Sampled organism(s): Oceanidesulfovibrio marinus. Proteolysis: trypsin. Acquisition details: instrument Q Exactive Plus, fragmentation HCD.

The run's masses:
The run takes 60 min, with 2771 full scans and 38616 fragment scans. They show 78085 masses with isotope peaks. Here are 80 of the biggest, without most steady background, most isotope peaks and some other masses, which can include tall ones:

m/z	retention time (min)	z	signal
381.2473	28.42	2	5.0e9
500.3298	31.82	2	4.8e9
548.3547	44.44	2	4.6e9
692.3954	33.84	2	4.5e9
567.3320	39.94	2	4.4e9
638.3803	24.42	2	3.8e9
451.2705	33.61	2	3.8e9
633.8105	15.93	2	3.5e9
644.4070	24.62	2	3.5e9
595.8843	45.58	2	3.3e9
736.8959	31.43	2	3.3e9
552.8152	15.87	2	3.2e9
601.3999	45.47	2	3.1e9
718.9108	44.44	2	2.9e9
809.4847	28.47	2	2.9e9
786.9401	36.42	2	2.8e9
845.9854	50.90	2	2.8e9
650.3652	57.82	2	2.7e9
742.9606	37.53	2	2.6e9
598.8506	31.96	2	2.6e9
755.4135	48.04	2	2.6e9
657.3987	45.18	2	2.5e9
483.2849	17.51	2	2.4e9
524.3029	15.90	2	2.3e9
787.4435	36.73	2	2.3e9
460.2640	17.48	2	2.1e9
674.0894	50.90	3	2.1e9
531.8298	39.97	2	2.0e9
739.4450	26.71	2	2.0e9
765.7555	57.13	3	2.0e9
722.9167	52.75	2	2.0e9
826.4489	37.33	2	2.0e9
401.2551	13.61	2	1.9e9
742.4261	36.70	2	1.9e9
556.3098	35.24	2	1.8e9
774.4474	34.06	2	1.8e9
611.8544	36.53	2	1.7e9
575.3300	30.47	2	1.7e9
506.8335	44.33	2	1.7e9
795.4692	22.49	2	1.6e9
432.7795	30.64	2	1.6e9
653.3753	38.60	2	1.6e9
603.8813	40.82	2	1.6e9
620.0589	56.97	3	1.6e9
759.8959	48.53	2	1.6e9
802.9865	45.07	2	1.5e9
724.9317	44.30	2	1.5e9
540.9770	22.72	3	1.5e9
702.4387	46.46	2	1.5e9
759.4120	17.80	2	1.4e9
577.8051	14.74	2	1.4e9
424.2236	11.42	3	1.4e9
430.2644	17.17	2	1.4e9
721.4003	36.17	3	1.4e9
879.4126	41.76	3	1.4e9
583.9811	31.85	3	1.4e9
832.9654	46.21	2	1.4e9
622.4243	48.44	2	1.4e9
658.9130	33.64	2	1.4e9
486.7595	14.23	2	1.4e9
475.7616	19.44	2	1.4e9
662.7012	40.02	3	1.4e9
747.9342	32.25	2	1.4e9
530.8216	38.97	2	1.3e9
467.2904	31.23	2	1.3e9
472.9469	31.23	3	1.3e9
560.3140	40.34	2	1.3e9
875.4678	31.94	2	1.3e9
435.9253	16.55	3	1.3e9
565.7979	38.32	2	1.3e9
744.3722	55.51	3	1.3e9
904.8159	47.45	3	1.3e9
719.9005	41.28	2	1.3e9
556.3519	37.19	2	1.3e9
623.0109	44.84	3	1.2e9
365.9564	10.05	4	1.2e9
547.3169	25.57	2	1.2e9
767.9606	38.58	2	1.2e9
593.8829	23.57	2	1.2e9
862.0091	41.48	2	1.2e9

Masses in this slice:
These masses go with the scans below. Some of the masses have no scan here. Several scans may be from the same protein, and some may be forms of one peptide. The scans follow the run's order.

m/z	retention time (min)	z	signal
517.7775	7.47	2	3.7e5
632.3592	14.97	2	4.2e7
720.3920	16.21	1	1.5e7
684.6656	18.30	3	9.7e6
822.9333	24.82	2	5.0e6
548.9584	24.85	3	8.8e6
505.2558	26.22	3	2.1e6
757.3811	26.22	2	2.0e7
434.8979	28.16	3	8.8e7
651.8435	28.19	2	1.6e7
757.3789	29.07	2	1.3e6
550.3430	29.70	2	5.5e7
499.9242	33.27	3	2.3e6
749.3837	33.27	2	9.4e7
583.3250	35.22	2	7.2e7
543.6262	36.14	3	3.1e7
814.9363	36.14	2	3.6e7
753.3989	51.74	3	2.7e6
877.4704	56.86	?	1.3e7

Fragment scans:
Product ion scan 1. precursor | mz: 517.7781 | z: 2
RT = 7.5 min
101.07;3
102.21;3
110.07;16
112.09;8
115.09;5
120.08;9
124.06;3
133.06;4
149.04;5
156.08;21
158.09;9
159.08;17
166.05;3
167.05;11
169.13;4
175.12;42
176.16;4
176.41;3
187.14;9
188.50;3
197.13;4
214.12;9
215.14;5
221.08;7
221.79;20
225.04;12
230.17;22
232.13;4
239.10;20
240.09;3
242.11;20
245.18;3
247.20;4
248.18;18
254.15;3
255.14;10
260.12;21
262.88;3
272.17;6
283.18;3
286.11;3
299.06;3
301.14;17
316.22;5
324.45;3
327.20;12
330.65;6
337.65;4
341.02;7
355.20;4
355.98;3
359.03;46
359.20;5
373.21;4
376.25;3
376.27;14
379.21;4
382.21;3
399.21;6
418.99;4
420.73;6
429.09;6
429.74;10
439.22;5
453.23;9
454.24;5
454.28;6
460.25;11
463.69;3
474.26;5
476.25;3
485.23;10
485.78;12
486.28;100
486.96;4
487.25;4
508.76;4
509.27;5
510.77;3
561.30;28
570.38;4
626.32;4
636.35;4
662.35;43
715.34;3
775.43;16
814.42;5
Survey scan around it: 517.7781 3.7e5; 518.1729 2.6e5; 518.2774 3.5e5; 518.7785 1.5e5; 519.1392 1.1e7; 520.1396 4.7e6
Interpreted peaks: y_1 +R (175.12), y_2 +P (272.17), y_3 +S (359.20), y_4 +T (460.25), y_5 +T (561.30), y_6 +T (662.35), y_7 +L (775.43), b_2 +TG (159.08), b_3 +T (260.12), b_4 +L (373.21), y_1-NH3 (158.09), y_2-NH3 (255.14), y_7-H2O++ (379.21), y_8-H2O++ (429.74), b_3-H2O (242.11), b_4-H2O (355.20), a_3 (232.13), Imm-R-NH3 (112.09)
Proposed sequence: TGTLTTTSPR
Match probability: 0.99
Other candidates: none
From: P-type Zn(2+) transporter (DQK91_01210, A0A6P1ZMR0)

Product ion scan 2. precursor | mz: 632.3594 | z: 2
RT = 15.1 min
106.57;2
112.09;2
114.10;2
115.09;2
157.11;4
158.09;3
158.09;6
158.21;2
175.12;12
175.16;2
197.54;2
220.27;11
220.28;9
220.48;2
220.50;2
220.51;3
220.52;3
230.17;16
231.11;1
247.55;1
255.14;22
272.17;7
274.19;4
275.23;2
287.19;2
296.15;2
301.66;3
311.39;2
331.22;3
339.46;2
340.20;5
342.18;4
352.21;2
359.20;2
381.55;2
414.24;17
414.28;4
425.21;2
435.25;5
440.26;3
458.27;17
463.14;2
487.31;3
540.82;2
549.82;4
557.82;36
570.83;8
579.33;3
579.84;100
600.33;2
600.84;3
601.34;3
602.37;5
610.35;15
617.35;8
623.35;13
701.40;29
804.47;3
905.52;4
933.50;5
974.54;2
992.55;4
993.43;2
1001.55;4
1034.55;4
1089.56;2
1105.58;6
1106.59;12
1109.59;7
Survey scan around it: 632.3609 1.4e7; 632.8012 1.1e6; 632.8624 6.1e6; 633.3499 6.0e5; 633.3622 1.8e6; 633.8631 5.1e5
Relative to scan 1, the neutral mass is about 229.16 Da heavier. Shared peaks include that scan's y_1, y_2 and y_3. Moved by the same mass: that scan's b_4 to 602.37.
Interpreted peaks: y_1 +R (175.12), y_2 +P (272.17), y_3 +S (359.20), y_9 (933.50), b_1 +(+229.16)-T (331.22), b_4 +GTL (602.37), b_6 +TT (804.47), b_7 +T (905.52), b_8 +S (992.55), y_1-H2O (157.11), y_1-NH3 (158.09), y_2-NH3 (255.14), y_3-NH3 (342.18), b_8-H2O (974.54), prec-H2O++ (623.35), Imm-R-NH3 (112.09), whole tag (230.17)
Proposed sequence: (+229.16)-TGTLTTTSPR
Match probability: 0.99
Other candidates: none
From: P-type Zn(2+) transporter (DQK91_01210, A0A6P1ZMR0)

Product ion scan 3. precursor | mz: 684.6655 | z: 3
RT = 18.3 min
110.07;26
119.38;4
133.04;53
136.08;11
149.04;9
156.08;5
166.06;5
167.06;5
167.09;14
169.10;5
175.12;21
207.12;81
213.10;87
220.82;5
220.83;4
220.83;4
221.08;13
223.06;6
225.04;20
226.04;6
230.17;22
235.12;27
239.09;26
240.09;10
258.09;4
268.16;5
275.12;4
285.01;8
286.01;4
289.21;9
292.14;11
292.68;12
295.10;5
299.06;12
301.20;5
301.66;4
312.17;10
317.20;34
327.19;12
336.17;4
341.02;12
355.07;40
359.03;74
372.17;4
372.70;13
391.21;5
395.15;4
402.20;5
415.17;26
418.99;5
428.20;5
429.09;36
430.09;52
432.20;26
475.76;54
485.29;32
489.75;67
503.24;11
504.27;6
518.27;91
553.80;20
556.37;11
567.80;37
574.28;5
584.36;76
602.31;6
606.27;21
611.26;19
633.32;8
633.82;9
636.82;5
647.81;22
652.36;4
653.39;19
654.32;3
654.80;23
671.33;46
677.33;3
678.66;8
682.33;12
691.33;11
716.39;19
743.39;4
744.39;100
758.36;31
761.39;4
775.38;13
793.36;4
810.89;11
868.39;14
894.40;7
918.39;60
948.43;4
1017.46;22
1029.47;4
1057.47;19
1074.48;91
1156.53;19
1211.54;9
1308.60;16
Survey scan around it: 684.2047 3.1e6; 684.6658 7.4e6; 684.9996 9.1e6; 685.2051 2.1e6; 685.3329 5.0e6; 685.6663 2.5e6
Interpreted peaks: y_1 +R (175.12), y_3 +PC(+57.02) (432.20), y_4 +A (503.24), y_5 +A (574.28), y_6 +P (671.33), y_6++ (336.17), y_7 +S (758.36), y_8 +C(+57.02) (918.39), y_9 +V (1017.46), y_10 +G (1074.48), y_11 +H (1211.54), y_11++ (606.27), y_12 +P (1308.60), y_12++ (654.80), y_16++ (868.39), b_1 +(+229.16)-S (317.20), b_3 +PA (485.29), b_4 +V (584.36), b_5 +C(+57.02) (744.39), b_7++ +PH (489.75), b_8++ +G (518.27), b_9++ +V (567.80), b_10++ +C(+57.02) (647.81), b_11++ +S (691.33), b_13++ +PA (775.38), b_14++ +A (810.89), y_3-NH3 (415.17), b_11-H2O++ (682.33), a_1 (289.21), a_4 (556.37), a_5 (716.39), prec-H2O+++ (678.66), int PA (169.10), int PH-CO (207.12), int PH (235.12), int C(+57.02)P (258.09), int PAV (268.16), int PHG (292.14), int PHGV (391.21), int C(+57.02)PH (395.15), int PAVC(+57.02) (428.20), Imm-H (110.07), Imm-C(cam) (133.04), whole tag (230.17)
Proposed sequence: (+229.16)-SPAVC(+57.02)PHGVC(+57.02)SPAAPC(+57.02)R
Match probability: 0.99
Other candidates: none
From: P-type Zn(2+) transporter (DQK91_01210, A0A6P1ZMR0)

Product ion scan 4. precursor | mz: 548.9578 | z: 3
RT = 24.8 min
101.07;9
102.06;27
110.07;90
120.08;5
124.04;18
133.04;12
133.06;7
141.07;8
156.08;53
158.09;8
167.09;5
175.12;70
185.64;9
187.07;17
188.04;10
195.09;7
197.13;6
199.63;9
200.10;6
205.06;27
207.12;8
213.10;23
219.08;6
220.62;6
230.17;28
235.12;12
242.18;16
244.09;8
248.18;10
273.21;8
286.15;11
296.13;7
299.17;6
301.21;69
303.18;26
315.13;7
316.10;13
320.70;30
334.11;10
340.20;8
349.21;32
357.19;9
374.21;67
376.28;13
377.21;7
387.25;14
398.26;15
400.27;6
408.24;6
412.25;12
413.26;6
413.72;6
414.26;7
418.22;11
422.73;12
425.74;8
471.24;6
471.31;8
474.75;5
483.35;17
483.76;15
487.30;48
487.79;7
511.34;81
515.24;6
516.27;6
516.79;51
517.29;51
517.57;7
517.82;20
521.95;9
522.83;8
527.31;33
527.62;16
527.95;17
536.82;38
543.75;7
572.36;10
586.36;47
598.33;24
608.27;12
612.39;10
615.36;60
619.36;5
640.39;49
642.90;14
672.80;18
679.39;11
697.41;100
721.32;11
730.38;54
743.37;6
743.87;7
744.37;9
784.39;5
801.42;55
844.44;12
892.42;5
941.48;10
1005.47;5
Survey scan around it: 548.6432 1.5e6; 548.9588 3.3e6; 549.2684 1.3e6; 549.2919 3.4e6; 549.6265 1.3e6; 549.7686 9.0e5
Interpreted peaks: y_1 +R (175.12), y_2 +Q (303.18), y_3 +A (374.21), y_4 +L (487.30), y_5 +Q (615.36), y_6 +D (730.38), y_7 +A (801.42), y_9 +GM(+15.99) (1005.47), b_1 +(+229.16)-A (301.21), b_2 +P (398.26), b_3 +I (511.34), b_4 +E (640.39), b_5 +G (697.41), b_6 +M(+15.99) (844.44), y_1-NH3 (158.09), y_2-NH3 (286.15), y_3-NH3 (357.19), y_5-NH3 (598.33), y_7-NH3 (784.39), y_9-CH4SO (941.48), b_5-H2O (679.39), a_1 (273.21), a_3 (483.35), a_4 (612.39), prec-CH4SO+++ (527.62), int EG (187.07), int AQ (200.10), int GM(+15.99) (205.06), int M(+15.99)A (219.08), int DQ (244.09), int ADQ (315.13), int EGM(+15.99)-H2O (316.10), int EGM(+15.99) (334.11), Imm-Q (101.07), Imm-E (102.06), whole tag (230.17), prec-CH4SO+++ isotope (527.95)
Proposed sequence: (+229.16)-APIEGM(+15.99)ADQLAQR
Match probability: 0.99
Other candidates: none
From: P-type Zn(2+) transporter (DQK91_01210, A0A6P1ZMR0)
Probably co-isolated: (+229.16)-GLATC(+57.02)C(+57.02)HGEEPHVVGWR/4 at m/z 549.27, with b_2 (400.27), y_3 (418.22), b_3 (471.31), y_4 (517.29), b_4 (572.36), b_6 (892.42)

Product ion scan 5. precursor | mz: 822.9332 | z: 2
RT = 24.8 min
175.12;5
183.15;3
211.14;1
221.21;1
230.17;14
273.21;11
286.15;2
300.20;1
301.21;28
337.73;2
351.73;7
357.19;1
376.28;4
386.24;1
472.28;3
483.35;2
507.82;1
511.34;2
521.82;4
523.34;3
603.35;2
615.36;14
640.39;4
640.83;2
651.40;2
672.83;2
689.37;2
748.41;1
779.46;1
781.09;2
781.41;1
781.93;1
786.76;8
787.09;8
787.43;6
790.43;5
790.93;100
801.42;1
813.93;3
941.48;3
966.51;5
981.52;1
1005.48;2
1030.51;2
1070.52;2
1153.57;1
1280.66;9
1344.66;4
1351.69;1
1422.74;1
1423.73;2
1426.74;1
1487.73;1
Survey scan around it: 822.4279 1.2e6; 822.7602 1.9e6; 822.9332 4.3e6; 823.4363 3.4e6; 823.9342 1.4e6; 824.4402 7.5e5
Same neutral mass as scan 4, at another charge and at about the same time. The peaks in common include that scan's b_1, b_3, b_4, y_1, y_5, y_7 and y_9.
Interpreted peaks: y_1 +R (175.12), y_5 (615.36), y_7 +AD (801.42), y_9 +GM(+15.99) (1005.48), y_12 +PIE (1344.66), y_12++ (672.83), b_1 +(+229.16)-A (301.21), b_3 +PI (511.34), b_4 +E (640.39), b_8 (1030.51), y_2-NH3 (286.15), y_3-NH3 (357.19), y_9-CH4SO (941.48), y_10-CH4SO (1070.52), y_12-CH4SO (1280.66), y_12-CH4SO++ (640.83), b_8-CH4SO (966.51), a_1 (273.21), a_3 (483.35), prec-CH4SO++ (790.93), prec-H2O++ (813.93), whole tag (230.17)
Proposed sequence: (+229.16)-APIEGM(+15.99)ADQLAQR
Match probability: 0.98
Other candidates: none
From: P-type Zn(2+) transporter (DQK91_01210, A0A6P1ZMR0)

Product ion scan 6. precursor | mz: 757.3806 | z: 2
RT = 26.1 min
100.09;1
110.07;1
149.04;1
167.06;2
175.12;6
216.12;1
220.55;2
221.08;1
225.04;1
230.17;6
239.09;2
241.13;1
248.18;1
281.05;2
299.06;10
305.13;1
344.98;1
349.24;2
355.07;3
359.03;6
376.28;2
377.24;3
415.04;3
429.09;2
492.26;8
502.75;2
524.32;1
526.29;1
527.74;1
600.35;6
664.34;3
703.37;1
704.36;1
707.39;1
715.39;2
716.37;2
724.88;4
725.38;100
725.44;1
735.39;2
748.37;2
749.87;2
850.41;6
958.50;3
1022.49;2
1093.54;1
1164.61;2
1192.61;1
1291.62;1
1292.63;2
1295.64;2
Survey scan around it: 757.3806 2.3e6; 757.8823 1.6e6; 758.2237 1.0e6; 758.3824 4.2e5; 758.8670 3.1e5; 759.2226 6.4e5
Interpreted peaks: y_1 +R (175.12), y_6 (664.34), b_1 +(+229.16)-F (377.24), b_2 +D (492.26), b_5 +SGV (735.39), b_6 +D (850.41), b_8 +TA (1022.49), b_9 +A (1093.54), b_10 +V (1192.61), y_2-NH3 (305.13), y_6-CH4SO (600.35), y_10-CH4SO (958.50), y_10-H2O++ (502.75), a_1 (349.24), a_5 (707.39), a_10 (1164.61), prec-CH4SO++ (725.38), prec-H2O++ (748.37), whole tag (230.17)
Proposed sequence: (+229.16)-FDSGVDTAAVM(+15.99)R
Match probability: 0.99
Other candidates: none
From: P-type Zn(2+) transporter (DQK91_01210, A0A6P1ZMR0)

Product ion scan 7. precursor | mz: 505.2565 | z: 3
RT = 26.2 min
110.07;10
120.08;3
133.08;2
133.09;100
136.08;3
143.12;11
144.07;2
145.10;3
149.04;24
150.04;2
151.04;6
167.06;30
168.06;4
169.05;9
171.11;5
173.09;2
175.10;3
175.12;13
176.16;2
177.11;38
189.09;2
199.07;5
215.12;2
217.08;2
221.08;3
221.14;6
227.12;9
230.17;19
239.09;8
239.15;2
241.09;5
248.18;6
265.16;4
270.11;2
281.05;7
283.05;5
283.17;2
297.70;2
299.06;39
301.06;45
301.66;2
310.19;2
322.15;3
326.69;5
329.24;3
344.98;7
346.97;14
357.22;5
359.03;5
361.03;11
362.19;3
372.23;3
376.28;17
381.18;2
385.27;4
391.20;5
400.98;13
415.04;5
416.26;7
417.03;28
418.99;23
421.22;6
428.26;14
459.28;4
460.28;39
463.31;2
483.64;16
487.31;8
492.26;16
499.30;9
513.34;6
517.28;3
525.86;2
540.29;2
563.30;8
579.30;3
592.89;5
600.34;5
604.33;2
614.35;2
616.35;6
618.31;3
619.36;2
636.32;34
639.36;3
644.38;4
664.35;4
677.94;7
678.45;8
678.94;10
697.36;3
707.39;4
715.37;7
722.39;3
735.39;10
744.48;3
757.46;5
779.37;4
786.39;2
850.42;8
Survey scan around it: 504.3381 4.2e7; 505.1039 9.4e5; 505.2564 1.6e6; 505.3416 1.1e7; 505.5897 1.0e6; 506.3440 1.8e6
The same neutral mass as scan 6, at another charge and at about the same time. The peaks in common include that scan's b_2, b_5, b_6, y_1 and y_6.
Interpreted peaks: y_1 +R (175.12), y_2 +M(+15.99) (322.15), y_3 +V (421.22), y_5 +AA (563.30), y_6 +T (664.35), y_7 +D (779.37), b_2 +(+229.16)-FD (492.26), b_3 +S (579.30), b_4 +G (636.32), b_5 +V (735.39), b_6 +D (850.42), y_3-CH4SO (357.22), y_4-CH4SO (428.26), y_5-CH4SO (499.30), y_6-CH4SO (600.34), y_7-CH4SO (715.37), y_7-H2O++ (381.18), b_4-H2O (618.31), a_5 (707.39), Imm-F (120.08), whole tag (230.17)
Proposed sequence: (+229.16)-FDSGVDTAAVM(+15.99)R
Match probability: 0.90
Other candidates: none
From: P-type Zn(2+) transporter (DQK91_01210, A0A6P1ZMR0)

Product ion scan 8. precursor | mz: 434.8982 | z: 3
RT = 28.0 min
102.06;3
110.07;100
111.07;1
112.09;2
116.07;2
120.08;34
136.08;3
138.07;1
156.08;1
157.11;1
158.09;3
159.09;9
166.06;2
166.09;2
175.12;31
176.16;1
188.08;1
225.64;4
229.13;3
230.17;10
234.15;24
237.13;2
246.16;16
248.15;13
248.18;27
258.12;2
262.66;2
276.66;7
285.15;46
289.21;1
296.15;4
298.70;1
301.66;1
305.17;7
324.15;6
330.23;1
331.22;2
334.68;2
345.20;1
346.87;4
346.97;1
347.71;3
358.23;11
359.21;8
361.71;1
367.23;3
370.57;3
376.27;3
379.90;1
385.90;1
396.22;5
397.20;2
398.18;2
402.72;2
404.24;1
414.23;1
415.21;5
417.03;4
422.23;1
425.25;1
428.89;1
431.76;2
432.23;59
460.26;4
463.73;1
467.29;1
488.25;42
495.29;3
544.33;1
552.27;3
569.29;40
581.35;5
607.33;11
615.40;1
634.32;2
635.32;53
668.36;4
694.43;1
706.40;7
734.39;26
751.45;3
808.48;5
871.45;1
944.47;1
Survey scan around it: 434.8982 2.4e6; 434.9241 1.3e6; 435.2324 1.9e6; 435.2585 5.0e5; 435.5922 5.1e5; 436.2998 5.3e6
Interpreted peaks: y_1 +R (175.12), y_2 +A (246.16), y_3 +W (432.23), y_4 +H (569.29), y_4++ (285.15), y_5 +V (668.36), y_5++ (334.68), y_7 +EF (944.47), b_1 +(+229.16)-E (359.21), b_2 +E (488.25), b_3 +F (635.32), b_4 +V (734.39), b_5 +H (871.45), y_1-H2O (157.11), y_1-NH3 (158.09), y_2-NH3 (229.13), y_3-NH3 (415.21), y_4-NH3 (552.27), y_7-H2O++ (463.73), a_1 (331.22), a_2 (460.26), a_3 (607.33), a_4 (706.40), prec-H2O+++ (428.89), int VH (237.13), int WA (258.12), int HW-CO (296.15), int HW (324.15), Imm-E (102.06), Imm-H (110.07), Imm-R-NH3 (112.09), Imm-F (120.08), Imm-W (159.09), whole tag (230.17)
Proposed sequence: (+229.16)-EEFVHWAR
Match probability: 0.99
Other candidates: none
From: P-type Zn(2+) transporter (DQK91_01210, A0A6P1ZMR0)

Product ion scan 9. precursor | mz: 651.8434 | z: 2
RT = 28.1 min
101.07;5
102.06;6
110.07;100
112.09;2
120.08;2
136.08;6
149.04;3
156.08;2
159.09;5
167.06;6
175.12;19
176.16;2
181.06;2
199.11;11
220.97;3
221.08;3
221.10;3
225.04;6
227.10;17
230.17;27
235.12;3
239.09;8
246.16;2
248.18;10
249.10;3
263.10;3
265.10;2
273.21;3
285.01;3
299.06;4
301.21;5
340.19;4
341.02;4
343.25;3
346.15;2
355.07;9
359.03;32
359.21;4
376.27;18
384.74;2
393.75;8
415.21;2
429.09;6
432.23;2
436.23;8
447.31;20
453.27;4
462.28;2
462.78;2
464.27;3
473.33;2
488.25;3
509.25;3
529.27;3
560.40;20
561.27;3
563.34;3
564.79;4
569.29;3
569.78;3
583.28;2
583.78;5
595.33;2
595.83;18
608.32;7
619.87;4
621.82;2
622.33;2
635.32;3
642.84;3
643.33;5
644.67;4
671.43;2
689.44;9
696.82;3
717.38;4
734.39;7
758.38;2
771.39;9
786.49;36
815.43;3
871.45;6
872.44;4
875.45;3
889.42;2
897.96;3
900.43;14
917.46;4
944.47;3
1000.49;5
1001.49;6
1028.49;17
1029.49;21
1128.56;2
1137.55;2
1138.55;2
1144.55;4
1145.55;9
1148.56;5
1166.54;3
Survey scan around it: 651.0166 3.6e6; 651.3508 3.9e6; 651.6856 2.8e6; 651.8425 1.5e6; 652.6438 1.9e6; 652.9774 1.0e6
The same neutral mass as scan 8, at another charge and at about the same time. Shared peaks include that scan's b_3, b_4, b_5, y_1, y_2, y_3, y_4 and y_7.
Interpreted peaks: y_1 +R (175.12), y_2 +A (246.16), y_3 +W (432.23), y_4 +H (569.29), y_6 +FV (815.43), y_7 +E (944.47), b_1 +(+229.16)-E (359.21), b_2 +E (488.25), b_3 +F (635.32), b_4 +V (734.39), b_5 +H (871.45), b_5++ (436.23), b_6++ +W (529.27), b_7 +A (1128.56), b_7++ (564.79), y_3-NH3 (415.21), prec-H2O++ (642.84), prec-NH3++ (643.33), Imm-E (102.06), Imm-H (110.07), Imm-R-NH3 (112.09), Imm-F (120.08), Imm-W (159.09), whole tag (230.17)
Proposed sequence: (+229.16)-EEFVHWAR
Match probability: 0.99
Other candidates: none
From: P-type Zn(2+) transporter (DQK91_01210, A0A6P1ZMR0)

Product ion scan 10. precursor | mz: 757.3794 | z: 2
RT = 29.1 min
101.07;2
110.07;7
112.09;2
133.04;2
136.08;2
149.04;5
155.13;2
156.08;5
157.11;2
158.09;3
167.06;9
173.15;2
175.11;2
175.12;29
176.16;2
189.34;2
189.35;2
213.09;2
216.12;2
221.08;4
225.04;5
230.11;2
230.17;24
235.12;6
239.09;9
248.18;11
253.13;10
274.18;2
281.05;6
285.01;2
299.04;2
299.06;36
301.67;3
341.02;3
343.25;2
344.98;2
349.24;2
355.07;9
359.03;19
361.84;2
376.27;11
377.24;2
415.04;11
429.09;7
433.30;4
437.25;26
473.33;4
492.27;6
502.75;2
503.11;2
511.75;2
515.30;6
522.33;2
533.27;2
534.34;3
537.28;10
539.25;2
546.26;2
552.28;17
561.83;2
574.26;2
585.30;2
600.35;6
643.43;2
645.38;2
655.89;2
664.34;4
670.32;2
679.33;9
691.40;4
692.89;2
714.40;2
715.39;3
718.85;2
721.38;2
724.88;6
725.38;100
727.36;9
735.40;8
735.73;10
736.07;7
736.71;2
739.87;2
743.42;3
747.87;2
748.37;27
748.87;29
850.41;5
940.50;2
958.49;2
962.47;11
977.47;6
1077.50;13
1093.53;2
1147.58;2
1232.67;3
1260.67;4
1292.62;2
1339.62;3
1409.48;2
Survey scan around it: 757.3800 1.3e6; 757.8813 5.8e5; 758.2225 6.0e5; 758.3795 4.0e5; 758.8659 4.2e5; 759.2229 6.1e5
Same precursor as scan 6, but 3 min later. The peaks in common include scan 6's b_1, b_2, b_5, b_6, b_9, y_1 and y_6.
Interpreted peaks: y_1 +R (175.12), y_6 (664.34), y_10++ (511.75), b_1 +(+229.16)-F (377.24), b_2 +D (492.27), b_5 +SGV (735.40), b_6 +D (850.41), b_9 +TAA (1093.53), b_11 +VM(+15.99) (1339.62), y_1-H2O (157.11), y_1-NH3 (158.09), y_5-NH3 (546.26), y_6-CH4SO (600.35), y_10-CH4SO (958.49), y_10-H2O++ (502.75), a_1 (349.24), prec-CH4SO++ (725.38), prec-H2O++ (748.37), prec-NH3++ (748.87), Imm-R-NH3 (112.09), whole tag (230.17)
Proposed sequence: (+229.16)-FDSGVDTAAVM(+15.99)R
Match probability: 0.95
Other candidates: none
From: P-type Zn(2+) transporter (DQK91_01210, A0A6P1ZMR0)

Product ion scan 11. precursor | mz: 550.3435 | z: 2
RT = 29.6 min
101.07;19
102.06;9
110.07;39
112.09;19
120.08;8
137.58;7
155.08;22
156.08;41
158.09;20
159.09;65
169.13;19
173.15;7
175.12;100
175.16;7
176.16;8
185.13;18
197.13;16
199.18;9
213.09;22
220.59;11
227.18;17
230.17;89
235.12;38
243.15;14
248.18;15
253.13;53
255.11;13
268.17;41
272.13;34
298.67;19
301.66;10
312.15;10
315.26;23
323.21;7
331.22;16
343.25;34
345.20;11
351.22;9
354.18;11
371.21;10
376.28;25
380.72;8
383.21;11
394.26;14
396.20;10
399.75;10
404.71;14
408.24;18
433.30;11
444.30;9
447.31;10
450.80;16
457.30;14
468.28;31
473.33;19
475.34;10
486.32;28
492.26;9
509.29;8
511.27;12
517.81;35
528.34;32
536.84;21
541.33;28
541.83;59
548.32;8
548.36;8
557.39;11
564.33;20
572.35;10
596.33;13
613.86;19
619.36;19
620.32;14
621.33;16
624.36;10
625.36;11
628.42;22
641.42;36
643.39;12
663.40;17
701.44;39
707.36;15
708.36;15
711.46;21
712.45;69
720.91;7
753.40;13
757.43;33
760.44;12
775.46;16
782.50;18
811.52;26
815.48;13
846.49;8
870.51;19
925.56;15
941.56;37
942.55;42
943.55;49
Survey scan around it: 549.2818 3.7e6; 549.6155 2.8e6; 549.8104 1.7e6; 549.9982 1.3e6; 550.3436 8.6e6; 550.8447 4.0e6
Interpreted peaks: y_1 +R (175.12), y_5 (572.35), y_6 +A (643.39), y_7 +N (757.43), b_1 +(+229.16)-L (343.25), b_2 +N (457.30), b_3 +A (528.34), b_4 +L (641.42), b_5 +A (712.45), b_6 +V (811.52), b_7 +N (925.56), y_1-NH3 (158.09), y_2-NH3 (272.13), y_3-NH3 (371.21), a_1 (315.26), prec-H2O++ (541.33), prec-NH3++ (541.83), Imm-R-NH3 (112.09), whole tag (230.17)
Proposed sequence: (+229.16)-LNALAVNR
Match probability: 0.99
Other candidates: none
From: Endonuclease MutS2 (mutS2, A0A6P1ZJC9)
Probably co-isolated: (+229.16)-DFQSWELQHAR/3 at m/z 549.28, with y_3 (383.21), b_2 (492.26), y_4 (511.27), b_3 (620.32), y_5 (624.36), b_4 (707.36), y_6 (753.40)

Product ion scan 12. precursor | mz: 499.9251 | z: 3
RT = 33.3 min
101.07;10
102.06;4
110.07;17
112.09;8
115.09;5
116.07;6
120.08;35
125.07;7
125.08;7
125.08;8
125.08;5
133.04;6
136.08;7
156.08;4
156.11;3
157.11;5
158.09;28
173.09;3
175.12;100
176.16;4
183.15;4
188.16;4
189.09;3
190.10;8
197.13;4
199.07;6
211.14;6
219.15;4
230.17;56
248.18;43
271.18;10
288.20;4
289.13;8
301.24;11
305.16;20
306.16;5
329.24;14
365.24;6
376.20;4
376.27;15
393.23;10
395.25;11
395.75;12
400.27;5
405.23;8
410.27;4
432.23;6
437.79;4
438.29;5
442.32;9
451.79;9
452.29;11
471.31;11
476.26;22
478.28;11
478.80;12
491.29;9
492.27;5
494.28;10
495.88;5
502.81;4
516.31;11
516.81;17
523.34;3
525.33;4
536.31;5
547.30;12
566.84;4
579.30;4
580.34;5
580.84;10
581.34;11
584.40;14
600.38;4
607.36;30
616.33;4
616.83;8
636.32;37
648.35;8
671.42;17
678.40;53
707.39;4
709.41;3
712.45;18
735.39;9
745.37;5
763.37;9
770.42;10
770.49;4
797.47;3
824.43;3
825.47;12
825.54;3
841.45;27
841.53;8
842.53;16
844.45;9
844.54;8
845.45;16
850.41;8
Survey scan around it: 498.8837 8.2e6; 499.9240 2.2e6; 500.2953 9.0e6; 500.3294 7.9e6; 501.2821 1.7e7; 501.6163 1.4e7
Relative to scan 10, this peptide measures about 15.99 Da lighter. The peaks in common include that scan's b_2, b_5, b_6 and y_1. Shifted by that mass: that scan's y_6 to 648.35.
Interpreted peaks: y_1 +R (175.12), y_2 +M (306.16), y_3 +V (405.23), y_4 +A (476.26), y_5 +A (547.30), y_6 +T (648.35), y_7 +D (763.37), b_2 +(+229.16)-FD (492.27), b_3 +S (579.30), b_4 +G (636.32), b_5 +V (735.39), b_6 +D (850.41), y_1-H2O (157.11), y_1-NH3 (158.09), y_2-NH3 (289.13), y_7-H2O (745.37), a_5 (707.39), Imm-R-NH3 (112.09), Imm-F (120.08), whole tag (230.17)
Proposed sequence: (+229.16)-FDSGVDTAAVMR
Match probability: 0.99
Other candidates: none
From: P-type Zn(2+) transporter (DQK91_01210, A0A6P1ZMR0)
Probably co-isolated: (+229.16)-VAALQLR/2 at m/z 500.33, with y_2 (288.20), b_2 (400.27), b_3 (471.31), b_4 (584.40), y_5 (600.38), y_6 (671.42), b_5 (712.45), b_6 (825.54)

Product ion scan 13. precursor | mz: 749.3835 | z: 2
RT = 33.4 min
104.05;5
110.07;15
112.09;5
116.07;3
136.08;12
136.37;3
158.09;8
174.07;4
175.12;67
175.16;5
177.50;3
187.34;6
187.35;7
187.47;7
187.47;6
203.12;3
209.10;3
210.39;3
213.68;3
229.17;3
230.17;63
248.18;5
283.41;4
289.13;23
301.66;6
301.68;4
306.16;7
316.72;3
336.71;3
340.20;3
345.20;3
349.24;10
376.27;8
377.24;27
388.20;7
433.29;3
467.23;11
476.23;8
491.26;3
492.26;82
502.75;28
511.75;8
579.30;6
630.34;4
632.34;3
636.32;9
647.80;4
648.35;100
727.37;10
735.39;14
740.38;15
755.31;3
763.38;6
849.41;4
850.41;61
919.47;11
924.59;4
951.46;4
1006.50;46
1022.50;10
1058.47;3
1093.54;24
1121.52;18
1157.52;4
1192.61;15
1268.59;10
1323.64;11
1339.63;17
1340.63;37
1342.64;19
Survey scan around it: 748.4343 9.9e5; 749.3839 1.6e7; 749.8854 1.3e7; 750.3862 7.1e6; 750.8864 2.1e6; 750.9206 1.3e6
Same neutral mass as scan 12, at another charge and at about the same time. Recurring here: scan 12's b_3, b_4, b_5, b_6, y_1, y_2, y_6 and y_7.
Interpreted peaks: y_1 +R (175.12), y_2 +M (306.16), y_6 (648.35), y_7 +D (763.38), y_9 +GV (919.47), y_10 +S (1006.50), y_11 +D (1121.52), b_1 +(+229.16)-F (377.24), b_2 +D (492.26), b_3 +S (579.30), b_4 +G (636.32), b_5 +V (735.39), b_6 +D (850.41), b_7 +T (951.46), b_8 +A (1022.50), b_9 +A (1093.54), b_10 +V (1192.61), b_11 +M (1323.64), y_1-NH3 (158.09), y_2-NH3 (289.13), y_3-NH3 (388.20), y_6-H2O (630.34), a_1 (349.24), prec-H2O++ (740.38), Imm-M (104.05), Imm-R-NH3 (112.09), whole tag (230.17)
Proposed sequence: (+229.16)-FDSGVDTAAVMR
Match probability: 0.99
Other candidates: none
From: P-type Zn(2+) transporter (DQK91_01210, A0A6P1ZMR0)

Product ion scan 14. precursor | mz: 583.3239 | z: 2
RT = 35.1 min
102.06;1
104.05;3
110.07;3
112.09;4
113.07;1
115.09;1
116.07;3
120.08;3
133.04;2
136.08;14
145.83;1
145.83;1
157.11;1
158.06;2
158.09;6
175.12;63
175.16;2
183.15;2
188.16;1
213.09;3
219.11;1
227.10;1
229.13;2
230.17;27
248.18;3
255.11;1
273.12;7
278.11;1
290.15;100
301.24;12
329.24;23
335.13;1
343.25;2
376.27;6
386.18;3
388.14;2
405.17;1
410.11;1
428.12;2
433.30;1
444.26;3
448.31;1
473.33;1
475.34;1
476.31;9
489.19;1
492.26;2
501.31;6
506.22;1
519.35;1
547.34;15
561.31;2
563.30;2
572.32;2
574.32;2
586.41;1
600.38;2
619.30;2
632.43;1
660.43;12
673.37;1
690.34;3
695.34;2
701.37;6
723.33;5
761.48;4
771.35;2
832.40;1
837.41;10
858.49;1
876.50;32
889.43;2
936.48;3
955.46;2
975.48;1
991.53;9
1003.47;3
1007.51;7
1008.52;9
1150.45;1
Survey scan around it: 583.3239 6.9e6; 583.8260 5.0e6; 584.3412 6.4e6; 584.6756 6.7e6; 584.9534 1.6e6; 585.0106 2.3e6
Interpreted peaks: y_1 +R (175.12), y_2 +D (290.15), y_3 +D (405.17), y_4 +T (506.22), y_5 +L (619.30), y_6 +A (690.34), y_7 +F (837.41), b_1 +(+229.16)-V (329.24), b_2 +F (476.31), b_3 +A (547.34), b_4 +L (660.43), b_5 +T (761.48), b_6 +D (876.50), b_7 +D (991.53), y_1-H2O (157.11), y_1-NH3 (158.09), y_2-NH3 (273.12), y_3-NH3 (388.14), y_4-NH3 (489.19), b_6-H2O (858.49), a_1 (301.24), a_2 (448.31), a_3 (519.35), a_4 (632.43), prec-H2O++ (574.32), int FA (219.11), Imm-R-NH3 (112.09), Imm-F (120.08), whole tag (230.17)
Proposed sequence: (+229.16)-VFALTDDR
Match probability: 0.99
Other candidates: none
From: Endonuclease MutS2 (mutS2, A0A6P1ZJC9)

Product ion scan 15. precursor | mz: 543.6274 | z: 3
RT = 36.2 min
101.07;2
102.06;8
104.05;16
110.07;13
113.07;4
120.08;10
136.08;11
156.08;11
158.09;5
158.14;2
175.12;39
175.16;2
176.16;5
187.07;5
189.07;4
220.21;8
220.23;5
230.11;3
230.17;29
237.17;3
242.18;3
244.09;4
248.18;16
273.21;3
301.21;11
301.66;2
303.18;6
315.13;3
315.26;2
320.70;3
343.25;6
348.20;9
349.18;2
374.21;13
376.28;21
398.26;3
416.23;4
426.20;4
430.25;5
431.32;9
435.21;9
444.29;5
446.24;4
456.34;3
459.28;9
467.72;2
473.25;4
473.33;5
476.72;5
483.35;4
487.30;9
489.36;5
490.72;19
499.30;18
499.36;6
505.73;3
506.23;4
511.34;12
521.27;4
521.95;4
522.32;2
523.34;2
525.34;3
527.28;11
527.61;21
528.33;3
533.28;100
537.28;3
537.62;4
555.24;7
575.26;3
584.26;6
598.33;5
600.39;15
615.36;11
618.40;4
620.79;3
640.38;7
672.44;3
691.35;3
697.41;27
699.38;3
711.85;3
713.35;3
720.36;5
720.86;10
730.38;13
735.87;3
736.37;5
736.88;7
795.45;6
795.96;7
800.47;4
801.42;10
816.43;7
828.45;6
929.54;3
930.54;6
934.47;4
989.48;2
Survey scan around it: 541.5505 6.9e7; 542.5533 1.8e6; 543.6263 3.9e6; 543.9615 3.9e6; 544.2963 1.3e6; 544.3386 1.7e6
Against scan 4, this peptide measures about 15.99 Da lighter. Recurring here: that scan's b_5, y_1, y_2, y_3, y_4, y_5, y_6 and y_7. Moved by the same mass: scan 4's b_6 to 828.45, y_9 to 989.48.
Interpreted peaks: y_1 +R (175.12), y_2 +Q (303.18), y_3 +A (374.21), y_4 +L (487.30), y_5 +Q (615.36), y_6 +D (730.38), y_7 +A (801.42), y_9 +GM (989.48), b_1 +(+229.16)-A (301.21), b_2 +P (398.26), b_3 +I (511.34), b_4 +E (640.38), b_5 +G (697.41), b_6 +M (828.45), y_1-NH3 (158.09), y_5-NH3 (598.33), y_6-NH3 (713.35), a_1 (273.21), a_3 (483.35), prec-H2O+++ (537.62), int ADQ (315.13), Imm-Q (101.07), Imm-E (102.06), Imm-M (104.05), whole tag (230.17)
Proposed sequence: (+229.16)-APIEGMADQLAQR
Match probability: 0.99
Other candidates: none
From: P-type Zn(2+) transporter (DQK91_01210, A0A6P1ZMR0)

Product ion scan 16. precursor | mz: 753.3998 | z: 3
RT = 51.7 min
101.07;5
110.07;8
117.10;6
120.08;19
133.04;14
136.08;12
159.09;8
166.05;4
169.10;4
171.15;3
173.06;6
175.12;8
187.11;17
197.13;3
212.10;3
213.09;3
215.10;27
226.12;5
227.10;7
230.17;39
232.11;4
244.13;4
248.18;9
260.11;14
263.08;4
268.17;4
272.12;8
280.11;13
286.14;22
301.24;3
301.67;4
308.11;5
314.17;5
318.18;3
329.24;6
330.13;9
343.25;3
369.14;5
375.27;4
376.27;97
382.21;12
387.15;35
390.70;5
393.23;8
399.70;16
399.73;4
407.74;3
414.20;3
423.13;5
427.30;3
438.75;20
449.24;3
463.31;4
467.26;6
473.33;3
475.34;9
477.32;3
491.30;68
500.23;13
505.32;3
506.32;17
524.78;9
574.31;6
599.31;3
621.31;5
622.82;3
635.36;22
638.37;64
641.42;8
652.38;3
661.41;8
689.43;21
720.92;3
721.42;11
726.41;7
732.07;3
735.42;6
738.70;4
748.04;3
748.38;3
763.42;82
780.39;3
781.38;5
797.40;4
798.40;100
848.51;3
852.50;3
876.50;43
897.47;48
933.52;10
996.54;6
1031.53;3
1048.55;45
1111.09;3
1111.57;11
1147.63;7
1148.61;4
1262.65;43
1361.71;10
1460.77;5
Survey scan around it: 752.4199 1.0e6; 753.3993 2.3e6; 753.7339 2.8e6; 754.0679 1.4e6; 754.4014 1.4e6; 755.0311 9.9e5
Interpreted peaks: y_1 +K(+229.16) (376.27), y_2 +D (491.30), y_3 +F (638.37), y_4 +C(+57.02) (798.40), y_4++ (399.70), y_5 +V (897.47), y_5++ (449.24), y_6 +V (996.54), y_7 +D (1111.57), y_11++ (748.38), b_1 +(+229.16)-Y (393.23), b_2 +L (506.32), b_3 +E (635.36), b_4 +Q (763.42), b_5 +I (876.50), b_6 +G (933.52), b_7 +D (1048.55), b_8 +V (1147.63), b_9 +D (1262.65), b_10 +V (1361.71), b_11 +V (1460.77), y_4-H2O (780.39), y_4-NH3 (781.38), y_4-H2O++ (390.70), b_7-NH3 (1031.53), a_4 (735.42), a_5 (848.51), int GD (173.06), int DV-CO (187.11), int DV (215.10), int VC(+57.02)-CO (232.11), int VC(+57.02) (260.11), int GDV (272.12), int C(+57.02)F-CO (280.11), int IGD (286.14), int C(+57.02)F (308.11), int VDV (314.17), int DVD (330.13), int GDVD (387.15), int QIGD (414.20), int C(+57.02)FD (423.13), Imm-Q (101.07), Imm-F (120.08), Imm-C(cam) (133.04), Imm-Y (136.08), whole tag (230.17)
Proposed sequence: (+229.16)-YLEQIGDVDVVC(+57.02)FDK(+229.16)
Match probability: 0.99
Other candidates: none
From: P-type Zn(2+) transporter (DQK91_01210, A0A6P1ZMR0)

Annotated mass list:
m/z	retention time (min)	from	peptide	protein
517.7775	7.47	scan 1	TGTLTTTSPR	P-type Zn(2+) transporter (A0A6P1ZMR0)
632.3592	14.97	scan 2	(+229.16)-TGTLTTTSPR	P-type Zn(2+) transporter (A0A6P1ZMR0)
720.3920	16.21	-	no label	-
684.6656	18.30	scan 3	(+229.16)-SPAVC(+57.02)PHGVC(+57.02)SPAAPC(+57.02)R	P-type Zn(2+) transporter (A0A6P1ZMR0)
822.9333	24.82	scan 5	(+229.16)-APIEGM(+15.99)ADQLAQR	P-type Zn(2+) transporter (A0A6P1ZMR0)
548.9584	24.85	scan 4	(+229.16)-APIEGM(+15.99)ADQLAQR	P-type Zn(2+) transporter (A0A6P1ZMR0)
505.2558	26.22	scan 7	(+229.16)-FDSGVDTAAVM(+15.99)R	P-type Zn(2+) transporter (A0A6P1ZMR0)
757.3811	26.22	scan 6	(+229.16)-FDSGVDTAAVM(+15.99)R	P-type Zn(2+) transporter (A0A6P1ZMR0)
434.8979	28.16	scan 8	(+229.16)-EEFVHWAR	P-type Zn(2+) transporter (A0A6P1ZMR0)
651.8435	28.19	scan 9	(+229.16)-EEFVHWAR	P-type Zn(2+) transporter (A0A6P1ZMR0)
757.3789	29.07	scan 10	(+229.16)-FDSGVDTAAVM(+15.99)R	P-type Zn(2+) transporter (A0A6P1ZMR0)
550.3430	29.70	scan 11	(+229.16)-LNALAVNR	mutS2
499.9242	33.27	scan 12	(+229.16)-FDSGVDTAAVMR	P-type Zn(2+) transporter (A0A6P1ZMR0)
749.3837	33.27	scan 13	(+229.16)-FDSGVDTAAVMR	P-type Zn(2+) transporter (A0A6P1ZMR0)
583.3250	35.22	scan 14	(+229.16)-VFALTDDR	mutS2
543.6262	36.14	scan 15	(+229.16)-APIEGMADQLAQR	P-type Zn(2+) transporter (A0A6P1ZMR0)
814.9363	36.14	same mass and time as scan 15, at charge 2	(+229.16)-APIEGMADQLAQR	P-type Zn(2+) transporter (A0A6P1ZMR0)
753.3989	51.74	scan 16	(+229.16)-YLEQIGDVDVVC(+57.02)FDK(+229.16)	P-type Zn(2+) transporter (A0A6P1ZMR0)
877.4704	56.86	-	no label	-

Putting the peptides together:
- Scans 1, 2, 3, 4, 5, 6, 7, 8, 9, 10, 12, 13, 15 and 16: 6 peptides of P-type Zn(2+) transporter (DQK91_01210, A0A6P1ZMR0). These scans cover residues 40-47, 59-70, 88-104, 333-345 and 407-431 of its 730 residues.
- Scans 11 and 14: 2 peptides of Endonuclease MutS2 (mutS2, A0A6P1ZJC9). These scans cover residues 463-470 and 537-544 of its 790 residues.